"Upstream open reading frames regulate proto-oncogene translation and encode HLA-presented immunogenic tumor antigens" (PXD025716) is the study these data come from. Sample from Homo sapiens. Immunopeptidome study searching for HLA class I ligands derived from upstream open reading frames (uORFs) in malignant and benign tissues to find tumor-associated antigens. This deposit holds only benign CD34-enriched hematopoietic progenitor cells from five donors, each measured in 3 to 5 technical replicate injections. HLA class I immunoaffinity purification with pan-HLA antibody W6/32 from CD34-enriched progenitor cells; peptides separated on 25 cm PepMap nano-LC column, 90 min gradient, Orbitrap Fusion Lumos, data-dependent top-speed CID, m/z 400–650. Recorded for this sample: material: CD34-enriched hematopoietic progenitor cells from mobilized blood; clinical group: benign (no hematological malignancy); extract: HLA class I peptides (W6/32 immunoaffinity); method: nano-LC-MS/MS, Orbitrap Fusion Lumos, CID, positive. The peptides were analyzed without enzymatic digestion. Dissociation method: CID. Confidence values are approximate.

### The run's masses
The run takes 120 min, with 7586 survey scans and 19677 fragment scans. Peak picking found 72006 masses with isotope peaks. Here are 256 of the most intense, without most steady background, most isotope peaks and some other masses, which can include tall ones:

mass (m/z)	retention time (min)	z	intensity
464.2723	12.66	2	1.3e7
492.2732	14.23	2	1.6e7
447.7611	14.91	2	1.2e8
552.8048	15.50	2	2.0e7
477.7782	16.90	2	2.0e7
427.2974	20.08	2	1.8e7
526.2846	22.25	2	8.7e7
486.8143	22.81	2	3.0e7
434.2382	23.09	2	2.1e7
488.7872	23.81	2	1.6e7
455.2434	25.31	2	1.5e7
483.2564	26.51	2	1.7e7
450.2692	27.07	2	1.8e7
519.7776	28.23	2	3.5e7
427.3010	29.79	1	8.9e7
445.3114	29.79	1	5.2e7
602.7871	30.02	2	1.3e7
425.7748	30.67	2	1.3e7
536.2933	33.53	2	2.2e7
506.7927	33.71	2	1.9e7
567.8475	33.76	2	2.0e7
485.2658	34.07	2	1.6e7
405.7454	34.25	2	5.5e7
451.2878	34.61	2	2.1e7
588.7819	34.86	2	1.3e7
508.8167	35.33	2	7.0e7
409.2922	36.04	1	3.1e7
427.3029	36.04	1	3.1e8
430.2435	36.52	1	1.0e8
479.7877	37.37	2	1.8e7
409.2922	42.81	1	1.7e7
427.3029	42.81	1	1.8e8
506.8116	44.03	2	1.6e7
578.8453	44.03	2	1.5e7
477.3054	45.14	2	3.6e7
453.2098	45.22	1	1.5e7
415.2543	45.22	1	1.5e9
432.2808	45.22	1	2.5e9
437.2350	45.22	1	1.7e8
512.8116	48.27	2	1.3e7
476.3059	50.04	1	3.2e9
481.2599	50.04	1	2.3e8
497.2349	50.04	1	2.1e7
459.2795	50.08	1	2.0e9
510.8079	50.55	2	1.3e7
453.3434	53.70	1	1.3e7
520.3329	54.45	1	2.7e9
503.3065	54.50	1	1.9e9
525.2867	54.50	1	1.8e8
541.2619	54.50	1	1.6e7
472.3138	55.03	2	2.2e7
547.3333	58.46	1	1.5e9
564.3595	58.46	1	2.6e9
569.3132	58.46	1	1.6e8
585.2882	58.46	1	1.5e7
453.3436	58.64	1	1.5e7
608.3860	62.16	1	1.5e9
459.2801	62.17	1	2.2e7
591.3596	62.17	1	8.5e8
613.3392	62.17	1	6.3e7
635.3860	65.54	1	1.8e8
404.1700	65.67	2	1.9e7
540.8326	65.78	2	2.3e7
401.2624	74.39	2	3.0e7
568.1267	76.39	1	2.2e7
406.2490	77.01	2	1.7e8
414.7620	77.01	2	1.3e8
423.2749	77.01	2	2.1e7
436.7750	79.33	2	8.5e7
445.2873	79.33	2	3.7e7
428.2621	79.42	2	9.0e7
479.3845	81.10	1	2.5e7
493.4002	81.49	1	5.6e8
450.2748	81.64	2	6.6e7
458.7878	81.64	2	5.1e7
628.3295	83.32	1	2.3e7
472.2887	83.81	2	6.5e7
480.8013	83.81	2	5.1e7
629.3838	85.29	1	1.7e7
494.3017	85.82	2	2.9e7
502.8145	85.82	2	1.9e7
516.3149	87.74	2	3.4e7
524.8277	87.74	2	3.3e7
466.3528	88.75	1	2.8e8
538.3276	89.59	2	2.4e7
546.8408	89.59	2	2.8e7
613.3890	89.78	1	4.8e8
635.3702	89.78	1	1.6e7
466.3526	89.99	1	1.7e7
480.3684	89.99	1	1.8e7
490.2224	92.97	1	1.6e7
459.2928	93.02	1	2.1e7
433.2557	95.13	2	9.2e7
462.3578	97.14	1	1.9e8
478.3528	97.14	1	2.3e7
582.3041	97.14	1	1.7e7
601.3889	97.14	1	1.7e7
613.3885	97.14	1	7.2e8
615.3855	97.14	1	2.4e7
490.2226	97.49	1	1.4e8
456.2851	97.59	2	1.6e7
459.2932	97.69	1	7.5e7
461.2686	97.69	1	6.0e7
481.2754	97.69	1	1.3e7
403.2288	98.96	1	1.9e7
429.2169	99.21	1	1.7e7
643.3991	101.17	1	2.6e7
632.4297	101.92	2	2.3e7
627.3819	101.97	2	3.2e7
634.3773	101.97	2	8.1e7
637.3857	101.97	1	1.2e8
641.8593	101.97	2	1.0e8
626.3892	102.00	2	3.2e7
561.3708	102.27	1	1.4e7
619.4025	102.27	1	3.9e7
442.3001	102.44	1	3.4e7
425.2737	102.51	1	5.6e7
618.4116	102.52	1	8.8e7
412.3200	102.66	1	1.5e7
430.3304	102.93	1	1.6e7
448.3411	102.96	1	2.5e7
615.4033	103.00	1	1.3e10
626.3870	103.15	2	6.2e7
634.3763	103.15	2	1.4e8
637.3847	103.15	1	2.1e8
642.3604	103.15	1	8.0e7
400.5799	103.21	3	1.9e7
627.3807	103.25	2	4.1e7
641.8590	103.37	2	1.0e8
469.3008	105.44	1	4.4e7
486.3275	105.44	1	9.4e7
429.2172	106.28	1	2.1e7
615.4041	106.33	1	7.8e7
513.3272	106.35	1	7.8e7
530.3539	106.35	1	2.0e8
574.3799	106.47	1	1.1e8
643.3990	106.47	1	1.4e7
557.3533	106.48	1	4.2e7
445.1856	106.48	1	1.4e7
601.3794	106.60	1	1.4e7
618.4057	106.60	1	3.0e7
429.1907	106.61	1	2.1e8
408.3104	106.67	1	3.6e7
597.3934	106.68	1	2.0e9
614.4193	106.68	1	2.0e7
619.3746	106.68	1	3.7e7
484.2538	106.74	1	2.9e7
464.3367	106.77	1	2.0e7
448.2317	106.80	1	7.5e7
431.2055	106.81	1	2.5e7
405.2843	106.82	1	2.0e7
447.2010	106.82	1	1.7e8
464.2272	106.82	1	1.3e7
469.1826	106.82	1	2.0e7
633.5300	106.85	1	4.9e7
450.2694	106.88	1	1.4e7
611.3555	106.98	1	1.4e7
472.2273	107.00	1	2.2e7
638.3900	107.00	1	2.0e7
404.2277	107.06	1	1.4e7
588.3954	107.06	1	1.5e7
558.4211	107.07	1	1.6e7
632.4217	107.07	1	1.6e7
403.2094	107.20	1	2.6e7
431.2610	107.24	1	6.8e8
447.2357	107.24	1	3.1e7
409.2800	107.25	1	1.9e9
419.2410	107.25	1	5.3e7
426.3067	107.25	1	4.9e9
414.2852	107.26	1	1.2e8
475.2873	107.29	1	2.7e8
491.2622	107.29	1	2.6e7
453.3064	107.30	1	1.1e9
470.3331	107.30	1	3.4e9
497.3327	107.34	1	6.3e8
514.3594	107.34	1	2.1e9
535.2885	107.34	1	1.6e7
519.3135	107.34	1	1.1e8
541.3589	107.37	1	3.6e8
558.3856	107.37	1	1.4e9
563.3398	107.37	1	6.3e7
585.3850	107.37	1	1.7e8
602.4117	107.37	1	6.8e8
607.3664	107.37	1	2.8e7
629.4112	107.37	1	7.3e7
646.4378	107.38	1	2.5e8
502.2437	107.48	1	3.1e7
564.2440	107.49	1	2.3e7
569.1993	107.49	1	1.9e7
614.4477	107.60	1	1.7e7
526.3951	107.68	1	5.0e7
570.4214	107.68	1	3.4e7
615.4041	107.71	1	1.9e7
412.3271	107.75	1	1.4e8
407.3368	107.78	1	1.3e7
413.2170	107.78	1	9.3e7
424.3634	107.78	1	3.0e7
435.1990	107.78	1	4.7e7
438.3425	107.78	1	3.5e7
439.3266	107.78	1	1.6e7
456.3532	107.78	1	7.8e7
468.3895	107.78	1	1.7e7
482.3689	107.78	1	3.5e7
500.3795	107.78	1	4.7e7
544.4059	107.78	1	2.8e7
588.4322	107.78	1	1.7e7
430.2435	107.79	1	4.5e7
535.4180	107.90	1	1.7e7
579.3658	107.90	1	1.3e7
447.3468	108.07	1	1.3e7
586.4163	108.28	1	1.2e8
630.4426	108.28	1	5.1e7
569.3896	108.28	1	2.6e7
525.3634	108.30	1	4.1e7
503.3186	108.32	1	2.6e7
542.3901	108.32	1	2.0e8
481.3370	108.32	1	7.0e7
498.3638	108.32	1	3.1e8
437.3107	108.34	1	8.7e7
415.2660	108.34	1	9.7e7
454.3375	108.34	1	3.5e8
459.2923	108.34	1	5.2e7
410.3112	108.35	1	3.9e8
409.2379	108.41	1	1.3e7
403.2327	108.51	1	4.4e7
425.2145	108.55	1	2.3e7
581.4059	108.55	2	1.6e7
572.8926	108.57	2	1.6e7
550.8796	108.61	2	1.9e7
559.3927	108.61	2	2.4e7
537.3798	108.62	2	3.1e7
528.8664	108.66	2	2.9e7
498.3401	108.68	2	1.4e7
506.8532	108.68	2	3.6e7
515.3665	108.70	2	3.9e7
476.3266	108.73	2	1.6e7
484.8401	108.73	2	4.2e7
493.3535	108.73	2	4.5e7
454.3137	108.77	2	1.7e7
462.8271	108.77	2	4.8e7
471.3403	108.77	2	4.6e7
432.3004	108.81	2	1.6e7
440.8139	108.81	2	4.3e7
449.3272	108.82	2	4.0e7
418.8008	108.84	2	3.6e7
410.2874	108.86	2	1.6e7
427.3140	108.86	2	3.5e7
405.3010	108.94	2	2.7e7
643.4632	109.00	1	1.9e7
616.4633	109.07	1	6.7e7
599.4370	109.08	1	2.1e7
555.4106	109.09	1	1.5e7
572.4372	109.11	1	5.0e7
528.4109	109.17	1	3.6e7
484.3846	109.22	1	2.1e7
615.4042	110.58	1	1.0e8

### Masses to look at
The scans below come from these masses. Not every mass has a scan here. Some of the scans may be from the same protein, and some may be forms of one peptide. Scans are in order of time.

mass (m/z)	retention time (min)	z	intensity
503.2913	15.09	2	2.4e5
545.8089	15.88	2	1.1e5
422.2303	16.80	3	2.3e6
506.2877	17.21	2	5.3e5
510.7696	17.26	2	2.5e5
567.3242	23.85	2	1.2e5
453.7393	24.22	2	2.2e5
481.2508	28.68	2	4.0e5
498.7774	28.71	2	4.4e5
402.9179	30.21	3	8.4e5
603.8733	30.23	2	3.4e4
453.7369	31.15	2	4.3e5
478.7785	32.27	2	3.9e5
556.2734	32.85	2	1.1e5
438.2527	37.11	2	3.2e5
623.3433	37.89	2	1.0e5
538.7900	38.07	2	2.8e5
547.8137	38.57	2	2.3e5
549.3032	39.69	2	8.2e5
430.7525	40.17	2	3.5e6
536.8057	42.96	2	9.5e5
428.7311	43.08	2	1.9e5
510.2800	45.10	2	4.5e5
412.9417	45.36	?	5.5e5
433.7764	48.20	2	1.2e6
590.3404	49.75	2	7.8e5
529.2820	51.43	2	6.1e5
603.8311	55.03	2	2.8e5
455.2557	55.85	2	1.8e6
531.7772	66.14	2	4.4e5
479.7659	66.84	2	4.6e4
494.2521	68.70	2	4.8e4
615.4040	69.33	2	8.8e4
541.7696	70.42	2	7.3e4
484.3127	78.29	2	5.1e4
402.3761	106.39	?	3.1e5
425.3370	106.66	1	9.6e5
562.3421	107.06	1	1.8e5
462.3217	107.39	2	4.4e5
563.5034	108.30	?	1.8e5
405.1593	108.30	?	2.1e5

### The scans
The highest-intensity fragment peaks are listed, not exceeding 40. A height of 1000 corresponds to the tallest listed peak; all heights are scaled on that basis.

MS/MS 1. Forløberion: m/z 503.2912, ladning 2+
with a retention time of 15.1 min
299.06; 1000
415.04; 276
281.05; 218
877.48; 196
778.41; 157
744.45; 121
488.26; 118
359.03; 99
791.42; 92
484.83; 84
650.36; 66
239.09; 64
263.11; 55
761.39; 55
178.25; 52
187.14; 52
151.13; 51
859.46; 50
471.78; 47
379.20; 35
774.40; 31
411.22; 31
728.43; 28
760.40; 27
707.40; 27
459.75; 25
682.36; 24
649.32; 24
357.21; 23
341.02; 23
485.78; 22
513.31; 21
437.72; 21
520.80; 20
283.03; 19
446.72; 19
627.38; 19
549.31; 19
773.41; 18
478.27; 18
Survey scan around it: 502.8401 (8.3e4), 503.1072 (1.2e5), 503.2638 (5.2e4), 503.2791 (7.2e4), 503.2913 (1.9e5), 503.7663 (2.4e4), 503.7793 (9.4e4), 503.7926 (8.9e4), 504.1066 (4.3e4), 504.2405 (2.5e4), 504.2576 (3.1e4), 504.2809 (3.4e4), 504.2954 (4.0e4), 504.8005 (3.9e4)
Rank 1: KVQTAVTMK, firm
Protein: Charged multivesicular body protein 1a (CHMP1A, Q9HD42)
Fragment assignments:
379.20 y(3)
478.27 y(4)
549.31 y(5)
627.38 b(6)
650.36 y(6)
728.43 b(7)
760.40 y(7)-H2O
761.39 y(7)-NH3
778.41 y(7)
859.46 b(8)
877.48 y(8)
Likely also present: SPNGHRPQL (2+), giving y(3) 357.21, y(4) 513.31, b(6) 649.32, y(6) 707.40

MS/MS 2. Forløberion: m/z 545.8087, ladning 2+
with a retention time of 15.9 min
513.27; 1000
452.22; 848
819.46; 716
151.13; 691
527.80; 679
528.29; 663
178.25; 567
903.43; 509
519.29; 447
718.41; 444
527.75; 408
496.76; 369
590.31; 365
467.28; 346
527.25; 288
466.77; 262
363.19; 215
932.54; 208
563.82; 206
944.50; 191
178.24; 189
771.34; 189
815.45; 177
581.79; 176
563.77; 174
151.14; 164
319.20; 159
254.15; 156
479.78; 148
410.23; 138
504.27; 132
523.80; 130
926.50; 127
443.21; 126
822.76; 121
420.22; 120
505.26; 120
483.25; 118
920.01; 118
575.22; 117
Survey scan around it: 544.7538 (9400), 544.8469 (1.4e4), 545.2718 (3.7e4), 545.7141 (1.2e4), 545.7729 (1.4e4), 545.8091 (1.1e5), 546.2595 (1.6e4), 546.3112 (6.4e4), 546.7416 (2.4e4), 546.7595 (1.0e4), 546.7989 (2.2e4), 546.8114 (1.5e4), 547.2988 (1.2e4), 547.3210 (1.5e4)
Rank 1: GTLTKNLSEK, firm
Protein: Rap guanine nucleotide exchange factor 6 (RAPGEF6, Q8TEU7)
Fragment assignments:
254.15 b(3)-H2O
363.19 y(3)
410.23 y(7)++
466.77 y(8)++
590.31 y(5)
718.41 y(6)
815.45 b(8)
819.46 y(7)
926.50 b(9)-H2O
932.54 y(8)
944.50 b(9)

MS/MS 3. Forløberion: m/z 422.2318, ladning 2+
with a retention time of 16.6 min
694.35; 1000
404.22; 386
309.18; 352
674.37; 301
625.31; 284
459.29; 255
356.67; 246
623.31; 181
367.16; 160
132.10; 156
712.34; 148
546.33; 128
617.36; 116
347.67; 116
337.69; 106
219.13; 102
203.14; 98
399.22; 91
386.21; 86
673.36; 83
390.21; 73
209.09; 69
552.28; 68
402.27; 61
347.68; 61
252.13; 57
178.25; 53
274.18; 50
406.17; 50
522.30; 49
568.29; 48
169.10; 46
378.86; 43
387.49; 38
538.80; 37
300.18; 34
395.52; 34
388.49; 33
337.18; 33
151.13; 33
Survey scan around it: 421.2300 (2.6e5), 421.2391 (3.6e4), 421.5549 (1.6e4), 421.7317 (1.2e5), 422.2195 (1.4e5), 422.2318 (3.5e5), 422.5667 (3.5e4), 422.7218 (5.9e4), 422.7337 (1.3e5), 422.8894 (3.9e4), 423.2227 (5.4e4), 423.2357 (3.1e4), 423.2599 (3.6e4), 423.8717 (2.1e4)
Rank 1: EPASGKAAL, firm
Protein: Eukaryotic translation initiation factor 4E transporter (EIF4ENIF1, Q9NRA8)
Fragment assignments:
132.10 y(1)
169.10 PA internal
203.14 y(2)
209.09 b(2)-H2O
274.18 y(3)
300.18 y(7)-H2O++
309.18 y(7)++
347.68 b(8)-H2O++
367.16 b(4)-H2O
402.27 y(4)
459.29 y(5)
546.33 y(6)
552.28 b(6)-H2O
617.36 y(7)
623.31 b(7)-H2O
694.35 b(8)-H2O

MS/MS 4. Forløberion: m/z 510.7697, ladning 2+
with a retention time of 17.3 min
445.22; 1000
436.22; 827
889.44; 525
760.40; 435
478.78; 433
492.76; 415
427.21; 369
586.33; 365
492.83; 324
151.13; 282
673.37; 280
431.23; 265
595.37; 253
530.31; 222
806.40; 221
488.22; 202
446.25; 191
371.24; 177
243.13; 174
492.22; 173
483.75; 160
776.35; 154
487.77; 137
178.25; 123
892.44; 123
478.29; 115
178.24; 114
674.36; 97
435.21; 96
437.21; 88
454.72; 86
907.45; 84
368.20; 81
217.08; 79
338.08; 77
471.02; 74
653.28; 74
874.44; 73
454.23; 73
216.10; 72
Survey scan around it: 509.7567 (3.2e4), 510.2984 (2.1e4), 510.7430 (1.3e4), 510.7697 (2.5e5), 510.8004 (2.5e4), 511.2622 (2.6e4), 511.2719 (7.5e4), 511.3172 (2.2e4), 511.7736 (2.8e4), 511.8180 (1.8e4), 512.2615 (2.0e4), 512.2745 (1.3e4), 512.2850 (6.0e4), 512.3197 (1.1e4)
Rank 1: ITRSQSSEL, firm
Protein: HBS1-like protein (HBS1L, Q9Y450)
Fragment assignments:
216.10 SQ internal
217.08 SE internal
243.13 y(2)-H2O
371.24 b(3)
435.21 y(4)
436.22 b(8)-H2O++
445.22 b(8)++
454.23 y(8)++
586.33 b(5)
673.37 b(6)
760.40 b(7)
806.40 y(7)
889.44 b(8)
907.45 y(8)

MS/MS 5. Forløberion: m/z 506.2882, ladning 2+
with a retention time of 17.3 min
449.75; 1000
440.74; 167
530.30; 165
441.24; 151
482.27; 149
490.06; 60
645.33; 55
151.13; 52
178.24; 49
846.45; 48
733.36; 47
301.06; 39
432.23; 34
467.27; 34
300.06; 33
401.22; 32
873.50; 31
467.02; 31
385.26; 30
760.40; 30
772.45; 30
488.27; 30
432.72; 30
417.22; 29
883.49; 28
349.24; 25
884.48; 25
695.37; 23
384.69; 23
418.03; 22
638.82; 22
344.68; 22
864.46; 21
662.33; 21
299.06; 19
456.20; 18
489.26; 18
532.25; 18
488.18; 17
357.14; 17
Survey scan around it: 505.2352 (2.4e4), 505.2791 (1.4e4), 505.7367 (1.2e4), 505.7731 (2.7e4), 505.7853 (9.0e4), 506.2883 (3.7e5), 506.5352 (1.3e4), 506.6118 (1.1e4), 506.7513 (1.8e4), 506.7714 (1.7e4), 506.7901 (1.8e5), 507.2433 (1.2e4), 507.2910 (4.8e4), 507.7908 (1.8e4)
Rank 1: LPRDGQGRL, firm
Protein: Signal-induced proliferation-associated protein 1 (SIPA1, Q96FS4)
Fragment assignments:
349.24 b(3)-H2O
401.22 y(7)++
432.23 b(8)-NH3++
440.74 b(8)++
441.24 y(8)-NH3++
449.75 y(8)++
482.27 b(4)
530.30 y(5)
645.33 y(6)

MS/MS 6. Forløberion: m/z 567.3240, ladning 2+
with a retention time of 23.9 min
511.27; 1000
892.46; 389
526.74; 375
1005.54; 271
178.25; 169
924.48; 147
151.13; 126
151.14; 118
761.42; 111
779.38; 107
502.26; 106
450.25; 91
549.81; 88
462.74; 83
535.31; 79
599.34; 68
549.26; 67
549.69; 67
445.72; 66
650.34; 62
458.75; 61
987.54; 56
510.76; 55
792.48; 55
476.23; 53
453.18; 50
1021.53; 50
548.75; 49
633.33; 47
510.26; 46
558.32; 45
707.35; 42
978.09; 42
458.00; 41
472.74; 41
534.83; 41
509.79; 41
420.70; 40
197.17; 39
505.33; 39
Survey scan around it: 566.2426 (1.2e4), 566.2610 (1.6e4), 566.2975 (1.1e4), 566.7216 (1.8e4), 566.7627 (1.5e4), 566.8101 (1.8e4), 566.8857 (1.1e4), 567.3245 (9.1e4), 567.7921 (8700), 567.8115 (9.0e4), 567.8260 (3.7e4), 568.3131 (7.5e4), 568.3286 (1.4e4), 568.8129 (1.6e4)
Rank 1: KLIEDSTLSK, firm
Protein: Ubiquitin carboxyl-terminal hydrolase 24 (USP24, Q9UPU5)
Fragment assignments:
535.31 y(5)
558.32 p-H2O++
599.34 b(5)
650.34 y(6)
779.38 y(7)
892.46 y(8)
987.54 b(9)
1005.54 y(9)

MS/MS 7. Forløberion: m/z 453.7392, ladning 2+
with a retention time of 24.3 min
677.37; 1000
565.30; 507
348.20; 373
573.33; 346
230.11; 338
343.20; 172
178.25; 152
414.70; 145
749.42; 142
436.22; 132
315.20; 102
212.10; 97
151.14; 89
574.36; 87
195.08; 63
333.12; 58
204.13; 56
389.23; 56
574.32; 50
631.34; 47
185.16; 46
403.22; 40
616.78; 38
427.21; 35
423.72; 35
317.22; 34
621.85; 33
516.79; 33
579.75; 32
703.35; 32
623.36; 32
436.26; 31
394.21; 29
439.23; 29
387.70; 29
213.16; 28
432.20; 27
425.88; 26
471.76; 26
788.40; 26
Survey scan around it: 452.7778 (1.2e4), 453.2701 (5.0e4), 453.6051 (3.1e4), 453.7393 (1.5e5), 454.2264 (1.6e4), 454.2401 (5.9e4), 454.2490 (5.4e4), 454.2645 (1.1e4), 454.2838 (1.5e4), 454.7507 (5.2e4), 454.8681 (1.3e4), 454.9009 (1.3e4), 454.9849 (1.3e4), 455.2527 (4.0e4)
Rank 1: TQCGSLIGK, firm
Protein: Poly(rC)-binding protein 1 (PCBP1, Q15365)
Fragment assignments:
204.13 y(2)
212.10 b(2)-H2O
230.11 b(2)
317.22 y(3)
333.12 b(3)
394.21 y(8)-H2O++
403.22 y(8)++
574.36 y(6)
677.37 y(7)
703.35 b(7)
788.40 y(8)-NH3

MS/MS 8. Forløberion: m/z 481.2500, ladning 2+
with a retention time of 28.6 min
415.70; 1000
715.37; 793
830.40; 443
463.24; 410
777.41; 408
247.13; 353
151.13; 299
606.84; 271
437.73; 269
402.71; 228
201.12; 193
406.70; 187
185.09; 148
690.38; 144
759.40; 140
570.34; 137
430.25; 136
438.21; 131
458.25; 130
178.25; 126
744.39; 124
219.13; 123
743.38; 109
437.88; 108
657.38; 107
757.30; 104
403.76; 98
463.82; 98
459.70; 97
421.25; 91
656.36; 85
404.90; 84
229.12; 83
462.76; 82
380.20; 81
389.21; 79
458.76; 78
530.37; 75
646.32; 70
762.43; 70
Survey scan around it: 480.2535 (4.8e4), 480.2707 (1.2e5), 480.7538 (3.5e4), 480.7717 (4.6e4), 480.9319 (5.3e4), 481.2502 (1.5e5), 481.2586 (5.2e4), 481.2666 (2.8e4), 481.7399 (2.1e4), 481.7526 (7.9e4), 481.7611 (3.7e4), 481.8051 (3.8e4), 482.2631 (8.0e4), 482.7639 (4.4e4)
Rank 1: SPSSRSIDI, firm
Protein: Condensin complex subunit 2 (NCAPH, Q15003)
Fragment assignments:
185.09 b(2)
201.12 SI internal
229.12 y(2)-H2O
247.13 y(2)
380.20 y(7)-H2O++
389.21 y(7)++
406.70 b(8)-H2O++
415.70 b(8)++
437.73 y(8)++
690.38 y(6)
715.37 b(7)
759.40 y(7)-H2O
777.41 y(7)
830.40 b(8)

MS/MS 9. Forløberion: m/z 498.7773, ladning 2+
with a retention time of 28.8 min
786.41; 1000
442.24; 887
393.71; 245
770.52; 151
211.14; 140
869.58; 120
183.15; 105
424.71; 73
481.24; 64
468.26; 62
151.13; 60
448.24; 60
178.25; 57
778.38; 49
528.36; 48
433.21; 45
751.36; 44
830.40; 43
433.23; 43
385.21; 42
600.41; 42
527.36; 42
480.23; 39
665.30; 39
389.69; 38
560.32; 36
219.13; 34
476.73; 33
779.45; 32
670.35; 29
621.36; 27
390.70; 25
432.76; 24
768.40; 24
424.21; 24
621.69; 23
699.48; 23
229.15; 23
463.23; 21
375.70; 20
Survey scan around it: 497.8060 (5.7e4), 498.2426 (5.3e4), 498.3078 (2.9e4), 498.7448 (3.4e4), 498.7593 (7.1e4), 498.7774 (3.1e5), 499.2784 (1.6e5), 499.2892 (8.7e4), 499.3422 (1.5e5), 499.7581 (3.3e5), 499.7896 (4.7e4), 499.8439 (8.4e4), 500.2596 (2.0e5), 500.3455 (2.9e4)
Rank 1: LPPENRASL, firm
Protein: Rho GTPase-activating protein 45 (ARHGAP45, Q92619)
Fragment assignments:
183.15 a(2)
211.14 b(2)
219.13 y(2)
393.71 y(7)++
433.23 b(8)++
442.24 y(8)++
560.32 y(5)
768.40 y(7)-H2O
786.41 y(7)

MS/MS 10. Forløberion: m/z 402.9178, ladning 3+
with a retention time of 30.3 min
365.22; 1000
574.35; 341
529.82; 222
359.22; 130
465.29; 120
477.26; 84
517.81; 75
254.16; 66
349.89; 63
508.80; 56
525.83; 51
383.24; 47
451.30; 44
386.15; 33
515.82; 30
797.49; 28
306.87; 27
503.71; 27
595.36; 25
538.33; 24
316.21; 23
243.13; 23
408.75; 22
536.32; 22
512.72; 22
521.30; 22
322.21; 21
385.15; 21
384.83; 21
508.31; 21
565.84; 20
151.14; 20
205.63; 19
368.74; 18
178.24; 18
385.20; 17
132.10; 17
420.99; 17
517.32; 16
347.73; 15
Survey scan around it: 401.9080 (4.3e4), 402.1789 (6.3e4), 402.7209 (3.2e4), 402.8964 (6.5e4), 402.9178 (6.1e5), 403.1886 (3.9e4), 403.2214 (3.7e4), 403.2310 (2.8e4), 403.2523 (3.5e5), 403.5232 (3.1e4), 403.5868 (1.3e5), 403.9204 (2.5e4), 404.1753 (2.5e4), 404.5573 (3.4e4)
Rank 1: RPRGLRPLEL, firm
Protein: Spindlin interactor and repressor of chromatin-binding protein (SPINDOC, Q9BUA3)
Fragment assignments:
132.10 y(1)
205.63 b(3)++
243.13 y(2)-H2O
254.16 b(2)
368.74 b(6)++
408.75 b(7)-NH3++
465.29 b(8)-NH3++
517.32 y(9)-NH3++
525.83 y(9)++
529.82 b(9)-NH3++
538.33 b(9)++
797.49 y(7)

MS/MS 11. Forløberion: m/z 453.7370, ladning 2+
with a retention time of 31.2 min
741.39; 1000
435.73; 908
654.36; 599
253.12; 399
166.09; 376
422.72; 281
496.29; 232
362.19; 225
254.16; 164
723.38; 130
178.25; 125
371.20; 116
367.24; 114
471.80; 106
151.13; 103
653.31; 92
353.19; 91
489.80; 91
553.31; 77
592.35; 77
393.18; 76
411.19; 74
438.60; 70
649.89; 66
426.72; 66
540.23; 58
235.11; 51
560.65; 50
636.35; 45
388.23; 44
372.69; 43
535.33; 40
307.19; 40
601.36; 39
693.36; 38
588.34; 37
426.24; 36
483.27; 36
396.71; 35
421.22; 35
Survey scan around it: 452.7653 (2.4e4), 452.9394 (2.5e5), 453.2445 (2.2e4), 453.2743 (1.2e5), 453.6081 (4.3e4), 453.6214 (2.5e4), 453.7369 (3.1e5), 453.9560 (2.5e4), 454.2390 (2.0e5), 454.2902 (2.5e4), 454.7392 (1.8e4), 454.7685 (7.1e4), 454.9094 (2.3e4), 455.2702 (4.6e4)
Rank 1: RPLEGTSF, firm
Protein: Zyxin (ZYX, Q15942)
Fragment assignments:
166.09 y(1)
235.11 y(2)-H2O
253.12 y(2)
254.16 b(2)
362.19 b(7)-H2O++
367.24 b(3)
371.20 b(7)++
393.18 y(4)-H2O
411.19 y(4)
496.29 b(4)
540.23 y(5)
553.31 b(5)
636.35 b(6)-H2O
653.31 y(6)
654.36 b(6)
723.38 b(7)-H2O
741.39 b(7)

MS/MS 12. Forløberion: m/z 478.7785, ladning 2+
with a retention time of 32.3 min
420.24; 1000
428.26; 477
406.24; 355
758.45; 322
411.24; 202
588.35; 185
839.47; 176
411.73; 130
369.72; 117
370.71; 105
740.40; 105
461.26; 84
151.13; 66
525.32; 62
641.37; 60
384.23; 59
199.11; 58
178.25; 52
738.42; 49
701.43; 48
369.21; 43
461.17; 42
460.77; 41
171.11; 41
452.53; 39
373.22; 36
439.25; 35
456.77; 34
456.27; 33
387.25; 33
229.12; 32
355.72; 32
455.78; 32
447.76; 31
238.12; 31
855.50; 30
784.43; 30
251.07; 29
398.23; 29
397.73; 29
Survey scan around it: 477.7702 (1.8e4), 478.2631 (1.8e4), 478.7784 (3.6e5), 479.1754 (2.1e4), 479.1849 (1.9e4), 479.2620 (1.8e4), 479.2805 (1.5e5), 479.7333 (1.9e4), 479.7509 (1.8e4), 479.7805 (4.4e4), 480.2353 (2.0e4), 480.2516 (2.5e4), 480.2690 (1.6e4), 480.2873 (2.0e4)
Rank 1: TPGIRTNVV, firm
Protein: Treacle protein (TCOF1, Q13428)
Fragment assignments:
171.11 a(2)
199.11 b(2)
238.12 b(3)-H2O
369.21 b(4)
370.71 b(7)++
411.24 b(8)-H2O++
411.73 b(8)-NH3++
420.24 b(8)++
428.26 y(8)++
525.32 b(5)
588.35 y(5)
701.43 y(6)
740.40 b(7)
758.45 y(7)
839.47 b(8)
855.50 y(8)

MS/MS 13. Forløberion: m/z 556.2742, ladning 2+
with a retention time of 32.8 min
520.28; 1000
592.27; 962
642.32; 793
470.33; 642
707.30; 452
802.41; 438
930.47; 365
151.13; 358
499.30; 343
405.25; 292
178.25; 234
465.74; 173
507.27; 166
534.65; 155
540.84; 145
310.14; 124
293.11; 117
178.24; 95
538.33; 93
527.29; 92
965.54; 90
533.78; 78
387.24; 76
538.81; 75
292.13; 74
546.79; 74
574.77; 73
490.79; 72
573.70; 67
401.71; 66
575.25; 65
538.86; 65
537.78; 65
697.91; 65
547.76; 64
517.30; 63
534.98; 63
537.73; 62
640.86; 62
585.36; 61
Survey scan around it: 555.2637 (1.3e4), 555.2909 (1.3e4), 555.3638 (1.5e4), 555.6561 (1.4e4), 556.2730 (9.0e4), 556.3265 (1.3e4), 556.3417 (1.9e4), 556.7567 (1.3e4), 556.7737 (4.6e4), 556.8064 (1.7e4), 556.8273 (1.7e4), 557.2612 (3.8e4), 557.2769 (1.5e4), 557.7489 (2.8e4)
Rank 1: KLYDPGQQY, firm
Protein: Rho GTPase-activating protein 45 (ARHGAP45, Q92619)
Fragment assignments:
292.13 y(2)-H2O
293.11 y(2)-NH3
310.14 y(2)
387.24 b(3)-H2O
401.71 b(7)++
405.25 b(3)
465.74 b(8)++
520.28 b(4)
547.76 p-NH3++
575.25 y(5)-NH3
592.27 y(5)
707.30 y(6)
802.41 b(7)
930.47 b(8)

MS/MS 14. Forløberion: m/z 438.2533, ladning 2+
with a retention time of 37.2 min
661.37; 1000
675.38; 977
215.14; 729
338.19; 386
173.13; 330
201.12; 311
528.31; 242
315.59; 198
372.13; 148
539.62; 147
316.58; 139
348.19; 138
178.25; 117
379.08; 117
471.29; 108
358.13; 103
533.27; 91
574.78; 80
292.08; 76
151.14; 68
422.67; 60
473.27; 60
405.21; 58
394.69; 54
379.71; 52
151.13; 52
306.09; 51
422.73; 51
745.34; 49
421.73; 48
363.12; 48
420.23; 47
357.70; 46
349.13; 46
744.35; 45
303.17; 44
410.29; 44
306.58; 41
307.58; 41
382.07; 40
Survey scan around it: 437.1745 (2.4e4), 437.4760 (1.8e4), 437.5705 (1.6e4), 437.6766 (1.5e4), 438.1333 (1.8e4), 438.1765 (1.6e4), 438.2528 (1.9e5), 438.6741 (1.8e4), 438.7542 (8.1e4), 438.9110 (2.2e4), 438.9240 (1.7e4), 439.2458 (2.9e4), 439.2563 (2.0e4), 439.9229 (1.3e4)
Rank 1: SIFGGAKPV, firm
Protein: Eukaryotic translation initiation factor 4B (EIF4B, P23588)
Fragment assignments:
173.13 a(2)
201.12 b(2)
215.14 y(2)
338.19 y(7)++
348.19 b(3)
379.71 b(8)++
405.21 b(4)
471.29 y(5)
528.31 y(6)
533.27 b(6)
661.37 b(7)
675.38 y(7)

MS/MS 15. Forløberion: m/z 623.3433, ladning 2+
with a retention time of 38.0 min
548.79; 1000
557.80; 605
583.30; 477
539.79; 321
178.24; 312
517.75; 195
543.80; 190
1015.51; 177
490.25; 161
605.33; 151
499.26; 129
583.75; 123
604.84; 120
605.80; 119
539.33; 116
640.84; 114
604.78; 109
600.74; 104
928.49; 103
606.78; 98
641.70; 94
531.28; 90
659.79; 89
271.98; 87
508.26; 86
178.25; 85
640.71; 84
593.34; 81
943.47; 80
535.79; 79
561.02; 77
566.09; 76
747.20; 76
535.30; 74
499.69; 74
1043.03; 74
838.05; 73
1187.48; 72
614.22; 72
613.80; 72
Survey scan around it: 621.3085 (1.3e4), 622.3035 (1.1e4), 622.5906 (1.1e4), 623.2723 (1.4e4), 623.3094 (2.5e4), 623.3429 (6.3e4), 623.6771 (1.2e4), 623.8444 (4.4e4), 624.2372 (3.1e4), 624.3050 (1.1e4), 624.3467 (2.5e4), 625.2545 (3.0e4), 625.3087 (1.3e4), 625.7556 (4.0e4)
Rank 1: TPRLASTNSSVL, good
Protein: Treacle protein (TCOF1, Q13428)
Fragment assignments:
499.26 b(10)-H2O++
508.26 b(10)++
539.33 b(5)
548.79 b(11)-H2O++
557.80 b(11)++
928.49 b(9)
1015.51 b(10)

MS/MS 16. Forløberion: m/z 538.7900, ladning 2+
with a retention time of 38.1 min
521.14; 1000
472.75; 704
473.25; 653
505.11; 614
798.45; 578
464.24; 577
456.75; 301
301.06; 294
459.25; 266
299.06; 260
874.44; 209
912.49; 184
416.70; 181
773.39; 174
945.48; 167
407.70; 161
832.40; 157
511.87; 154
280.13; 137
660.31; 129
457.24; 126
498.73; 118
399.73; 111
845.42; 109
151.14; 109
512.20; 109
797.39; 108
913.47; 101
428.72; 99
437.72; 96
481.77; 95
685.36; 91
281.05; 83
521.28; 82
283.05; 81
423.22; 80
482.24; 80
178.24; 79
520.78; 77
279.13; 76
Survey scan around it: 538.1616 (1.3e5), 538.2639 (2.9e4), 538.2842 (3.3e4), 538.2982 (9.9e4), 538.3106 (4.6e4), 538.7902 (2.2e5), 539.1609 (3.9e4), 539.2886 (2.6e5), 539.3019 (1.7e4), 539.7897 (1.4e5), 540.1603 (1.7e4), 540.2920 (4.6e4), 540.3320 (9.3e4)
Rank 1: LPRGYGETAL, good
Protein: BTB/POZ domain-containing protein KCTD11 (KCTD11, Q693B1)
Fragment assignments:
428.72 b(8)-H2O++
437.72 b(8)++
464.24 b(9)-H2O++
473.25 b(9)++
482.24 y(9)++
660.31 PRGYGE internal
773.39 b(7)
874.44 b(8)
945.48 b(9)

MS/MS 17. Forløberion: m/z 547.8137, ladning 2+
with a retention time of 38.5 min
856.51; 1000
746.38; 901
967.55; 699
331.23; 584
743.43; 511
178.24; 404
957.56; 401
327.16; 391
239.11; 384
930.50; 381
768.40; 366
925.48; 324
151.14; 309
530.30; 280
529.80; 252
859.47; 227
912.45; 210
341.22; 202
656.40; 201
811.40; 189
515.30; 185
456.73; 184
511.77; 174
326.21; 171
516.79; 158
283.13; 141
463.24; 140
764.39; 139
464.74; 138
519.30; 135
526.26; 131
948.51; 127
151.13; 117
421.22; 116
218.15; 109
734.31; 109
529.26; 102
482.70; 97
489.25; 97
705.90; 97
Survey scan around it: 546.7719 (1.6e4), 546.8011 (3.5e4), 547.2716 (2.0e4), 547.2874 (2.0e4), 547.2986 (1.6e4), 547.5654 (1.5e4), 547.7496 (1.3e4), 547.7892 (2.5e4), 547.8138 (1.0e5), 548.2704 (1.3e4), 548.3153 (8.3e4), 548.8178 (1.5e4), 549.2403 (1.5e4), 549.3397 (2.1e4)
Rank 1: HTISPLDLAK, firm
Protein: Poly(rC)-binding protein 1 (PCBP1, Q15365)
Fragment assignments:
218.15 y(2)
239.11 b(2)
331.23 y(3)
421.22 b(4)-H2O
656.40 y(6)
743.43 y(7)
746.38 b(7)-H2O
764.39 b(7)
856.51 y(8)
859.47 b(8)-H2O
930.50 b(9)-H2O
948.51 b(9)
957.56 y(9)

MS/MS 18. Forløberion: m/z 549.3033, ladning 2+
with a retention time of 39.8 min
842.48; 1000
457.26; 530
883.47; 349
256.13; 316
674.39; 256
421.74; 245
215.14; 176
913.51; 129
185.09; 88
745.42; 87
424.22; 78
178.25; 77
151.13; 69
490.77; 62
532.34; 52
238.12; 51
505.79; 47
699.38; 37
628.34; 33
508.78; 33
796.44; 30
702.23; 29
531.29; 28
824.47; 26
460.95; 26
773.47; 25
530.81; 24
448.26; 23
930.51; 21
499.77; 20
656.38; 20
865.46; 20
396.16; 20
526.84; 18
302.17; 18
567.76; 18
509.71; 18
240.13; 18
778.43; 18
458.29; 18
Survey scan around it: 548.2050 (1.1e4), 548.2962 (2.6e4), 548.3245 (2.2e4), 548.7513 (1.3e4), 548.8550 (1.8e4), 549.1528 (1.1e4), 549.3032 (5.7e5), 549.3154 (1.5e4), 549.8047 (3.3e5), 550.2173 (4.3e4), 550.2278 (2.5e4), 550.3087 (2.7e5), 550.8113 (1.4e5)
Rank 1: SPAPAPKFSPV, firm
Protein: Zyxin (ZYX, Q15942)
Fragment assignments:
185.09 b(2)
215.14 y(2)
238.12 b(3)-H2O
240.13 APA internal
256.13 b(3)
302.17 y(3)
421.74 y(8)++
424.22 b(5)
448.26 y(9)-H2O++
457.26 y(9)++
490.77 b(10)++
505.79 y(10)++
628.34 PAPKFS internal
656.38 y(6)-H2O
674.39 y(6)
745.42 y(7)
778.43 b(8)-H2O
796.44 b(8)
824.47 y(8)-H2O
842.48 y(8)
865.46 b(9)-H2O
883.47 b(9)
913.51 y(9)

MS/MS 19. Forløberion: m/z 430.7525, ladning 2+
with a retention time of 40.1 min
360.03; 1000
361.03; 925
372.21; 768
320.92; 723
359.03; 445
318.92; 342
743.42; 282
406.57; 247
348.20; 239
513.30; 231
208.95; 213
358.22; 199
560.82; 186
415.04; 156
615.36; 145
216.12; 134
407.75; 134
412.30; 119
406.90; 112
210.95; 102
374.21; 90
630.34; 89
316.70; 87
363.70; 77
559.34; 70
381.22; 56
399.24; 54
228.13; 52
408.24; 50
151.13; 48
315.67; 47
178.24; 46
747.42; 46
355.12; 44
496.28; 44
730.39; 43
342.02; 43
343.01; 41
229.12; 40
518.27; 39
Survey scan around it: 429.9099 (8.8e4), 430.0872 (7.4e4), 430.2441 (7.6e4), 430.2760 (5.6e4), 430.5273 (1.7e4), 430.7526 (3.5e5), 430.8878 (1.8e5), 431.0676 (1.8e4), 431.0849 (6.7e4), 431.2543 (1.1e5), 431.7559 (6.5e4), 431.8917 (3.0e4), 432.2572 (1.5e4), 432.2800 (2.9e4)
Rank 1: LPHPGLQV, good
Protein: Atlastin-3 (ATL3, Q6DD88)
Fragment assignments:
228.13 y(2)-H2O
229.12 y(2)-NH3
348.20 b(3)
363.70 b(7)-NH3++
372.21 b(7)++
374.21 y(7)++
496.28 y(5)-NH3
513.30 y(5)
615.36 b(6)
630.34 PHPGLQ internal
730.39 y(7)-NH3
743.42 b(7)
747.42 y(7)

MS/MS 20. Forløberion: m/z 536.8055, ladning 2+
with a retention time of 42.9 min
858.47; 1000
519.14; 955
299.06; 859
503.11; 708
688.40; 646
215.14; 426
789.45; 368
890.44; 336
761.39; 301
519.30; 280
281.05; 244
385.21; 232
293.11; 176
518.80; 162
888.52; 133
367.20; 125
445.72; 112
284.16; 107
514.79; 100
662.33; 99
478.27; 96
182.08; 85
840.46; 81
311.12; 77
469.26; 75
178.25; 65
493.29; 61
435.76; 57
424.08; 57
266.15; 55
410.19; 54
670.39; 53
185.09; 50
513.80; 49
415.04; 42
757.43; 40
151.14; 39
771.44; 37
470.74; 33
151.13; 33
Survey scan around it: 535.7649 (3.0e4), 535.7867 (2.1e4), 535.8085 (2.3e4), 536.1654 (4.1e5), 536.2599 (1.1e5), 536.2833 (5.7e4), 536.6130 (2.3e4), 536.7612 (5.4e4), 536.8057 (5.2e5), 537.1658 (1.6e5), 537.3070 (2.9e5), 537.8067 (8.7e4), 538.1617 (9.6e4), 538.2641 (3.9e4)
Rank 1: SPVTPKFTPV, firm
Protein: Zyxin (ZYX, Q15942)
Fragment assignments:
185.09 b(2)
215.14 y(2)
266.15 b(3)-H2O
284.16 b(3)
367.20 b(4)-H2O
385.21 b(4)
435.76 y(8)-H2O++
469.26 b(9)-H2O++
478.27 b(9)++
493.29 y(9)++
670.39 y(6)-H2O
688.40 y(6)
757.43 b(7)
771.44 y(7)-H2O
789.45 y(7)
840.46 b(8)-H2O
858.47 b(8)
888.52 y(8)

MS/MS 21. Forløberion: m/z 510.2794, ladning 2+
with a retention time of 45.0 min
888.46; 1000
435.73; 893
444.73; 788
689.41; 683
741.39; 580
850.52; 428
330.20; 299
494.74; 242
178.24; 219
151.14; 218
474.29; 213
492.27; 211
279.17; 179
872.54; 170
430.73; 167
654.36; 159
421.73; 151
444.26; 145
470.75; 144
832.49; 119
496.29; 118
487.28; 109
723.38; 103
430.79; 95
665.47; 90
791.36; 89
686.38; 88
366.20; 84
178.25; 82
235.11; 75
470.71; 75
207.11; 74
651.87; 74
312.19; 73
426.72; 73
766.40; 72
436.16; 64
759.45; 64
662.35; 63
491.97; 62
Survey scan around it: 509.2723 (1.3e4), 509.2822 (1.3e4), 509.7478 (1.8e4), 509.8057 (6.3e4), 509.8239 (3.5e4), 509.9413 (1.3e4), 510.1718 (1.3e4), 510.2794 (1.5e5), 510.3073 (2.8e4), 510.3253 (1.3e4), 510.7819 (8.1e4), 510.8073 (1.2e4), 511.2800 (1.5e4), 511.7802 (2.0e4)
Against scan 11, the neutral mass is about 113.08 Da heavier. The peaks in common include that scan's b(4), b(6) and b(7). Shifted by that mass: that scan's y(1) to 279.17 (y(2) here), y(2) to 366.20 (y(3) here), y(6) to 766.40 (y(7) here).
Rank 1: RPLEGTSFI, firm
Protein: Zyxin (ZYX, Q15942)
Fragment assignments:
207.11 SF-CO internal
235.11 SF internal
279.17 y(2)
366.20 y(3)
435.73 b(8)-H2O++
444.73 b(8)++
496.29 b(4)
654.36 b(6)
723.38 b(7)-H2O
741.39 b(7)
766.40 y(7)
888.46 b(8)

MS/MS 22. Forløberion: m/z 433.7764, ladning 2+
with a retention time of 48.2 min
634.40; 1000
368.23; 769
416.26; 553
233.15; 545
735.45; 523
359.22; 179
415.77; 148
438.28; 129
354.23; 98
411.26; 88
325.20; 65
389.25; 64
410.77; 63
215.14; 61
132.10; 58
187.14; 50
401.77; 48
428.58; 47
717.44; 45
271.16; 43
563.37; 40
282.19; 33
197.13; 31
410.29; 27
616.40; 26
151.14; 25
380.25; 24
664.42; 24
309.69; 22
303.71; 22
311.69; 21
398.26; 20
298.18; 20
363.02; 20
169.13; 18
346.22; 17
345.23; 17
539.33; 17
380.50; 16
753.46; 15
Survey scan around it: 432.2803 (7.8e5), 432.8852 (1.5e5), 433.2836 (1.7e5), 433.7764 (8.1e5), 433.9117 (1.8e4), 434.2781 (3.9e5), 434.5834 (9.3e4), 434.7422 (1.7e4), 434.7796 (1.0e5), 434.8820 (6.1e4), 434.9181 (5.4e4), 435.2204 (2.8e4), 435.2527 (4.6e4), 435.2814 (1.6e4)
Rank 1: APRIPVTL, firm
Protein: Acyl-protein thioesterase 2 (LYPLA2, O95372)
Fragment assignments:
132.10 y(1)
169.13 PV-CO internal
197.13 PV internal
215.14 y(2)-H2O
233.15 y(2)
298.18 PVT internal
325.20 b(3)
359.22 b(7)-H2O++
368.23 b(7)++
389.25 y(7)-H2O++
398.26 y(7)++
410.29 a(4)
411.26 y(4)-H2O
438.28 b(4)
563.37 PRIPV internal
634.40 b(6)
664.42 PRIPVT internal
717.44 b(7)-H2O
735.45 b(7)

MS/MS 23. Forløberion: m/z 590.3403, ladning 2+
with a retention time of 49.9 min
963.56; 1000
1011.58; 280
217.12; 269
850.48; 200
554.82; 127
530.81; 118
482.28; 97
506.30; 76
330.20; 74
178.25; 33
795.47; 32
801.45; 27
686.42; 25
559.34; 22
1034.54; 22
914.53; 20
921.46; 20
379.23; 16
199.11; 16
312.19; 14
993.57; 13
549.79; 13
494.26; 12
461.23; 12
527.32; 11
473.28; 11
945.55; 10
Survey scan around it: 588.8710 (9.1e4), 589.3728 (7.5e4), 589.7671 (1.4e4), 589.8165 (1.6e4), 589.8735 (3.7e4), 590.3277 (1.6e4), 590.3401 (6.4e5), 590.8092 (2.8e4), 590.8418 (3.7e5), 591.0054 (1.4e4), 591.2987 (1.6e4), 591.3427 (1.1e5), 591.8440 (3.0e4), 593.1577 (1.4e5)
Rank 1: APPIDRSILPT, firm
Protein: Eukaryotic translation initiation factor 4B (EIF4B, P23588)
Fragment assignments:
199.11 y(2)-H2O
217.12 y(2)
312.19 y(3)-H2O
330.20 y(3)
379.23 b(4)
473.28 b(9)-H2O++
482.28 b(9)++
494.26 b(5)
506.30 y(9)++
530.81 b(10)++
554.82 y(10)++
686.42 y(6)
801.45 y(7)
850.48 b(8)
914.53 y(8)
945.55 b(9)-H2O
963.56 b(9)
993.57 y(9)-H2O
1011.58 y(9)

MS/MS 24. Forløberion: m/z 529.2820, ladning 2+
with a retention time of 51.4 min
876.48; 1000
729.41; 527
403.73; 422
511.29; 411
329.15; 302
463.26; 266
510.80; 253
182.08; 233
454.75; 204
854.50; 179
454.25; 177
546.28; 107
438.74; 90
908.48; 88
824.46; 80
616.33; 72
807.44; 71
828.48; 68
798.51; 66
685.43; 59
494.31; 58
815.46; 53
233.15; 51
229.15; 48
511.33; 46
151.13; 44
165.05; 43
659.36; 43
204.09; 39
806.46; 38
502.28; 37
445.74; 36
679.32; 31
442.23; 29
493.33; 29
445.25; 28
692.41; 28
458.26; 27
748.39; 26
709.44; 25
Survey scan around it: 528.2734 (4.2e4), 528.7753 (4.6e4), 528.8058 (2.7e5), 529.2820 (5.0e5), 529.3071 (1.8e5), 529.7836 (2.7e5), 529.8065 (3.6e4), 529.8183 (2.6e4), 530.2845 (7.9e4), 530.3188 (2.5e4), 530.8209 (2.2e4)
Rank 1: KTLDSALFY, firm
Protein: Ubiquitin carboxyl-terminal hydrolase 24 (USP24, Q9UPU5)
Fragment assignments:
182.08 y(1)
329.15 y(2)
438.74 b(8)++
442.23 y(3)
458.26 b(4)
616.33 b(6)
729.41 b(7)
876.48 b(8)
Likely also present: QLRLPTDTL (2+), giving y(2) 233.15, b(4) 511.33, y(5) 546.28, y(6) 659.36, b(6) 709.44, y(7) 815.46, b(7) 824.46

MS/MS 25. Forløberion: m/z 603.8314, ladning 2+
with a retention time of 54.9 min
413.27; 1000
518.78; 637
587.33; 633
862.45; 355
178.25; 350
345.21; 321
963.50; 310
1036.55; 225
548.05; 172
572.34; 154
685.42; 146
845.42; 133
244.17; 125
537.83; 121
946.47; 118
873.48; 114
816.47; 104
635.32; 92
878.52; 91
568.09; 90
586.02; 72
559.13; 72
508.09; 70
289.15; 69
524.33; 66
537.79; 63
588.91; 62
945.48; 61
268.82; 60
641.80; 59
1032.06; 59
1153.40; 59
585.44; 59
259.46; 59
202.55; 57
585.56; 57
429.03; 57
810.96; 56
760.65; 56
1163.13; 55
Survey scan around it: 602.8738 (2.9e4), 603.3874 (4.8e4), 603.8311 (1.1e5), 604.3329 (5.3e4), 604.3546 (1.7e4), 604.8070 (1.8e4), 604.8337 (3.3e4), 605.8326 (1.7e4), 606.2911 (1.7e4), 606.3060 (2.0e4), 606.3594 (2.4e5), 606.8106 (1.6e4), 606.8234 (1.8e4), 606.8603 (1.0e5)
Rank 1: AVYGMLNLTPK, firm
Protein: Asparagine--tRNA ligase, cytoplasmic (NARS1, O43776)
Fragment assignments:
244.17 y(2)
345.21 y(3)
518.78 y(9)++
572.34 y(5)
635.32 b(6)
685.42 y(6)
816.47 y(7)
845.42 b(8)-NH3
862.45 b(8)
873.48 y(8)
945.48 b(9)-H2O
946.47 b(9)-NH3
963.50 b(9)
1036.55 y(9)

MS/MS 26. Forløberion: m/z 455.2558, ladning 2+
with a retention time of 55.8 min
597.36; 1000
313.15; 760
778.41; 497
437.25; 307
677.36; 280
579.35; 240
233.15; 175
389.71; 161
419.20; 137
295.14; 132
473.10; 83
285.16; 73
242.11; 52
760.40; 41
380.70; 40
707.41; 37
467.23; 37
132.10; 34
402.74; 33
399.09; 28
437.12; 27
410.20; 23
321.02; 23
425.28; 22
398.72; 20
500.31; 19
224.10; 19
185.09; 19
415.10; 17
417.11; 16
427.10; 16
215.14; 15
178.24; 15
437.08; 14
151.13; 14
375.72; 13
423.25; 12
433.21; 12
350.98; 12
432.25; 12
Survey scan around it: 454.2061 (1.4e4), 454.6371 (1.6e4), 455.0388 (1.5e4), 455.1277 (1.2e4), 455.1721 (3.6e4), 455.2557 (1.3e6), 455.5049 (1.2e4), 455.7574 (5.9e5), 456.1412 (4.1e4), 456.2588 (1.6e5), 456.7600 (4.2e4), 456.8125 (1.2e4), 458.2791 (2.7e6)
Rank 1: SPGAPGPLTL, firm
Protein: Zyxin (ZYX, Q15942)
Fragment assignments:
132.10 y(1)
185.09 b(2)
215.14 y(2)-H2O
224.10 b(3)-H2O
233.15 y(2)
242.11 b(3)
285.16 a(4)
295.14 b(4)-H2O
313.15 b(4)
410.20 b(5)
425.28 y(4)-H2O
467.23 b(6)
500.31 y(5)
579.35 y(6)-H2O
597.36 y(6)
677.36 b(8)
707.41 y(8)-H2O
760.40 b(9)-H2O
778.41 b(9)

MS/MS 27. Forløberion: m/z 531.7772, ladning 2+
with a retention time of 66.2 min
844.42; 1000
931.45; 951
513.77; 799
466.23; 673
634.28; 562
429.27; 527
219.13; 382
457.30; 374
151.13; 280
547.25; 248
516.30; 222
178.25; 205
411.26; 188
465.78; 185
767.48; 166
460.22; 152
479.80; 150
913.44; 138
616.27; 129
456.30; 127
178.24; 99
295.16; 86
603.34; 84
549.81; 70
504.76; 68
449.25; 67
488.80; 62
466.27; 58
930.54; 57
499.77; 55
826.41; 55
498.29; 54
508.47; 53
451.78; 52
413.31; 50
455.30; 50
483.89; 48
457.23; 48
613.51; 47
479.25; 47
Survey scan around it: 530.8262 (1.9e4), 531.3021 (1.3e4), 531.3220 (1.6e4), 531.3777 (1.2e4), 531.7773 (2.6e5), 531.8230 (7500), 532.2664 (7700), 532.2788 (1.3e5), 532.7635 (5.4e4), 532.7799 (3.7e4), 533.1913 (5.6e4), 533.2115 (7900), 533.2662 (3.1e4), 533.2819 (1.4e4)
Rank 1: SPFQSSPLSL, firm
Protein: Sterol regulatory element-binding protein 1 (SREBF1, P36956)
Fragment assignments:
219.13 y(2)
411.26 y(4)-H2O
429.27 y(4)
460.22 b(4)
498.29 y(5)-H2O
516.30 y(5)
547.25 b(5)
603.34 y(6)
616.27 b(6)-H2O
634.28 b(6)
826.41 b(8)-H2O
844.42 b(8)
913.44 b(9)-H2O
931.45 b(9)

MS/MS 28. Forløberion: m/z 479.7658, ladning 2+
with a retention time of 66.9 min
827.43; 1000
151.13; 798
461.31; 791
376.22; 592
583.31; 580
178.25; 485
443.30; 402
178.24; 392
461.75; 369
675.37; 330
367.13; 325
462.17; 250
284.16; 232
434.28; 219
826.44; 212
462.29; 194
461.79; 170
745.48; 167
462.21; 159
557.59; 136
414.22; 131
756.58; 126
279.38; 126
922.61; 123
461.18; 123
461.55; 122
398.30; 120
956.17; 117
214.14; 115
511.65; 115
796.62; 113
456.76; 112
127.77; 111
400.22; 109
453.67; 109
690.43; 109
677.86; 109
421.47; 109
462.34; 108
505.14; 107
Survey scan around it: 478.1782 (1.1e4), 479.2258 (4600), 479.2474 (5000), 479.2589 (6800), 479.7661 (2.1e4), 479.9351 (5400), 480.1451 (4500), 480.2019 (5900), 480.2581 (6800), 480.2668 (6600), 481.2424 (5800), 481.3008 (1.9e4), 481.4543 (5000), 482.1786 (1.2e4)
Rank 1: SPVPTTPFL, good
Protein: Eukaryotic translation initiation factor 4E transporter (EIF4ENIF1, Q9NRA8)
Fragment assignments:
284.16 b(3)
376.22 y(3)
583.31 b(6)
675.37 y(6)
827.43 b(8)

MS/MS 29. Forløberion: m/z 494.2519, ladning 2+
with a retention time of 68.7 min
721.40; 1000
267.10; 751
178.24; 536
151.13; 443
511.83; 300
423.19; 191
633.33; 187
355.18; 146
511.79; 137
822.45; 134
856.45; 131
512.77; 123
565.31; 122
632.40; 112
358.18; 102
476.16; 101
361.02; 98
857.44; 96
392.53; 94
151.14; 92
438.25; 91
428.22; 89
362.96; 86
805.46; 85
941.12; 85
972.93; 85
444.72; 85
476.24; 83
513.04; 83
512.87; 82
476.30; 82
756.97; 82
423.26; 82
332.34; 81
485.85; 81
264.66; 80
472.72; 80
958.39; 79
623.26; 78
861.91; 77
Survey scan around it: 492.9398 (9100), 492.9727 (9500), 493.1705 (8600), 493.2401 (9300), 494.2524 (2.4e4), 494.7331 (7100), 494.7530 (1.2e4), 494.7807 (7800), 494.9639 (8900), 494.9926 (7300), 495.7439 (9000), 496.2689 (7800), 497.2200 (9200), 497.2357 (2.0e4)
Rank 1: APWPIGVTM[Oxidation], firm
Protein: Pre-mRNA-splicing factor 18 (PRPF18, Q99633)
Fragment assignments:
267.10 y(2)
355.18 b(3)
423.19 y(4)
565.31 b(5)
633.33 y(6)
721.40 b(7)
822.45 b(8)

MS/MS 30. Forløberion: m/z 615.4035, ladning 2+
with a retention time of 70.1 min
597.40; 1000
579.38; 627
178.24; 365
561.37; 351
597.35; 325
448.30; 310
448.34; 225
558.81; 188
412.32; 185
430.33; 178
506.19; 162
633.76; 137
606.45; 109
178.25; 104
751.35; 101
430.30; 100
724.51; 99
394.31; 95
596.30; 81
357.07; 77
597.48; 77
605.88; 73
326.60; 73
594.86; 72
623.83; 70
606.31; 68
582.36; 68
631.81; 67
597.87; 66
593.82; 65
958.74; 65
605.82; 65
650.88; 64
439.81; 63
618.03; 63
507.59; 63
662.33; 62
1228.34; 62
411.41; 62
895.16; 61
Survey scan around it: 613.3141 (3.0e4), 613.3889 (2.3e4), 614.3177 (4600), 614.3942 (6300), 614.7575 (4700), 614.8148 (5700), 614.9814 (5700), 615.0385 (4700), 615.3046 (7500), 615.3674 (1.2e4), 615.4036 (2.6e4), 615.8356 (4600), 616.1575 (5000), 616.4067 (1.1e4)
Rank 1: unknown

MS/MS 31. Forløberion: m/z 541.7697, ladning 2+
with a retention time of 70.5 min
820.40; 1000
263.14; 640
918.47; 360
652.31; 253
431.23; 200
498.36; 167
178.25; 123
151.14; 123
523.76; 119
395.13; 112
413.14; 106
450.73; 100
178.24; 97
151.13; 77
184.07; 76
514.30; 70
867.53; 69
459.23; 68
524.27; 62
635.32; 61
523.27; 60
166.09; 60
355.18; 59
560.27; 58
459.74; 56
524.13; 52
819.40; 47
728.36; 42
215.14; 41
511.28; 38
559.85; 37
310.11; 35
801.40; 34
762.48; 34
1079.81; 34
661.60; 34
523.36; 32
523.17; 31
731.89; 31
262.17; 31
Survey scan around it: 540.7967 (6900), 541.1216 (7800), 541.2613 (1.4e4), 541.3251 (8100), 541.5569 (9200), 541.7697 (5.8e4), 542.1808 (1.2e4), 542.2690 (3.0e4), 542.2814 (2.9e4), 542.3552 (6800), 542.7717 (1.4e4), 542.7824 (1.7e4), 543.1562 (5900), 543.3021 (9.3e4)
Rank 1: APWPAEPAPF, firm
Protein: CCAAT/enhancer-binding protein delta (CEBPD, P49716)
Fragment assignments:
166.09 y(1)
263.14 y(2)
355.18 b(3)
431.23 y(4)
523.27 b(5)
560.27 y(5)
652.31 b(6)
728.36 y(7)
820.40 b(8)

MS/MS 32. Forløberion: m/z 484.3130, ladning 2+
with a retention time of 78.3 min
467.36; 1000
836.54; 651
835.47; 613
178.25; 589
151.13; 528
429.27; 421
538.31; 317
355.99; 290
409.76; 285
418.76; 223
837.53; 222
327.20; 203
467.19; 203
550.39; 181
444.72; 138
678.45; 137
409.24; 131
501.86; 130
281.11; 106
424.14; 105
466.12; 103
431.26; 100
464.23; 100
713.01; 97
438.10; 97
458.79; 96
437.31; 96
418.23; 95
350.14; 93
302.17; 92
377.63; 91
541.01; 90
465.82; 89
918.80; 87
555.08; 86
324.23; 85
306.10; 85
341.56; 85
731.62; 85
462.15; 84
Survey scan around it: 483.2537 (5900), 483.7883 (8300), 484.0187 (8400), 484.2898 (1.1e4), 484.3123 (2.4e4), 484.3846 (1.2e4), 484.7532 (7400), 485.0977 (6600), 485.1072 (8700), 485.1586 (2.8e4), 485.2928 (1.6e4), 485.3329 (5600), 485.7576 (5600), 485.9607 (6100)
Rank 1: IPIILQSAL, good
Protein: Protein transport protein Sec61 subunit alpha isoform 2 (SEC61A2, Q9H9S3) (or a close relative)
Fragment assignments:
324.23 b(3)
418.23 y(4)
437.31 b(4)
550.39 b(5)
678.45 b(6)
836.54 b(8)

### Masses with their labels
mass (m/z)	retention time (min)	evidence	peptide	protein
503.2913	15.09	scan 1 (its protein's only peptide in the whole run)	KVQTAVTMK	CHMP1A (rests on one peptide)
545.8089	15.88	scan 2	GTLTKNLSEK	RAPGEF6
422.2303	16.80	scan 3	EPASGKAAL	EIF4ENIF1
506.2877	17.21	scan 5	LPRDGQGRL	SIPA1
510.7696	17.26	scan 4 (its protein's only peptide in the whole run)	ITRSQSSEL	HBS1L (rests on one peptide)
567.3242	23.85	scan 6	KLIEDSTLSK	USP24
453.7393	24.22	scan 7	TQCGSLIGK	PCBP1
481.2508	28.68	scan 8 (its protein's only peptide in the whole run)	SPSSRSIDI	NCAPH (rests on one peptide)
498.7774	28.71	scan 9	LPPENRASL	ARHGAP45
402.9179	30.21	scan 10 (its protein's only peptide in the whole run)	RPRGLRPLEL	SPINDOC (rests on one peptide)
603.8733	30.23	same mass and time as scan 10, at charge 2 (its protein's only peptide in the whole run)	RPRGLRPLEL	SPINDOC (rests on one peptide)
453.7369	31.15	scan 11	RPLEGTSF	ZYX
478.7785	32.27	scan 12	TPGIRTNVV	TCOF1
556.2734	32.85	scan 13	KLYDPGQQY	ARHGAP45
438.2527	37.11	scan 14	SIFGGAKPV	EIF4B
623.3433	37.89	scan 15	TPRLASTNSSVL	TCOF1
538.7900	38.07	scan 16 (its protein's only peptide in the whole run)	LPRGYGETAL	KCTD11 (rests on one peptide)
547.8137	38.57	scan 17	HTISPLDLAK	PCBP1
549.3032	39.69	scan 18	SPAPAPKFSPV	ZYX
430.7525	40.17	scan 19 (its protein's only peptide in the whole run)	LPHPGLQV	ATL3 (rests on one peptide)
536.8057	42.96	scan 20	SPVTPKFTPV	ZYX
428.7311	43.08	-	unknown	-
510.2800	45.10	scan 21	RPLEGTSFI	ZYX
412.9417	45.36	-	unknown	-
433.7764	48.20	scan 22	APRIPVTL	LYPLA2
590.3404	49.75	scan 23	APPIDRSILPT	EIF4B
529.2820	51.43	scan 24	KTLDSALFY	USP24
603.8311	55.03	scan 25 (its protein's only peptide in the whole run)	AVYGMLNLTPK	NARS1 (rests on one peptide)
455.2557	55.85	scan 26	SPGAPGPLTL	ZYX
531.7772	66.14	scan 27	SPFQSSPLSL	SREBF1
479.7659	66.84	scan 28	SPVPTTPFL	EIF4ENIF1
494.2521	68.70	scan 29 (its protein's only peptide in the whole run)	APWPIGVTM[Oxidation]	PRPF18 (rests on one peptide)
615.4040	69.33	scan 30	unknown	-
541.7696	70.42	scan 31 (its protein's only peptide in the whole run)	APWPAEPAPF	CEBPD (rests on one peptide)
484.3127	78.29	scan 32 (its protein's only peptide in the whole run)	IPIILQSAL	SEC61A2 (or a close relative) (rests on one peptide)
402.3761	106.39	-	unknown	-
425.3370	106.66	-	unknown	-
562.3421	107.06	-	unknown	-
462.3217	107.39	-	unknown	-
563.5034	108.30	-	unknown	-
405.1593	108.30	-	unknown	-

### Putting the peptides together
- Scans 3 and 28: 2 peptides of Eukaryotic translation initiation factor 4E transporter (EIF4ENIF1, Q9NRA8). These scans cover residues 715-723 and 797-805 of its 985 residues.
- Scans 6 and 24: 2 peptides of Ubiquitin carboxyl-terminal hydrolase 24 (USP24, Q9UPU5). These scans cover residues 412-421 and 2244-2252 of its 2620 residues.
- Scans 7 and 17: 2 peptides of Poly(rC)-binding protein 1 (PCBP1, Q15365). These scans cover residues 107-115 and 228-237 of its 356 residues.
- Scans 9 and 13: 2 peptides of Rho GTPase-activating protein 45 (ARHGAP45, Q92619). These scans cover residues 532-540 and 898-906 of its 1136 residues.
- Scans 11, 18, 20, 21 and 26: 5 peptides of Zyxin (ZYX, Q15942). These scans cover residues 259-276, 344-353 and 475-483 of its 572 residues.
- Scans 12 and 15: 2 peptides of Treacle protein (TCOF1, Q13428). These scans cover residues 102-113 and 1014-1022 of its 1488 residues.
- Scans 14 and 23: 2 peptides of Eukaryotic translation initiation factor 4B (EIF4B, P23588). These scans cover residues 65-75 and 359-367 of its 611 residues.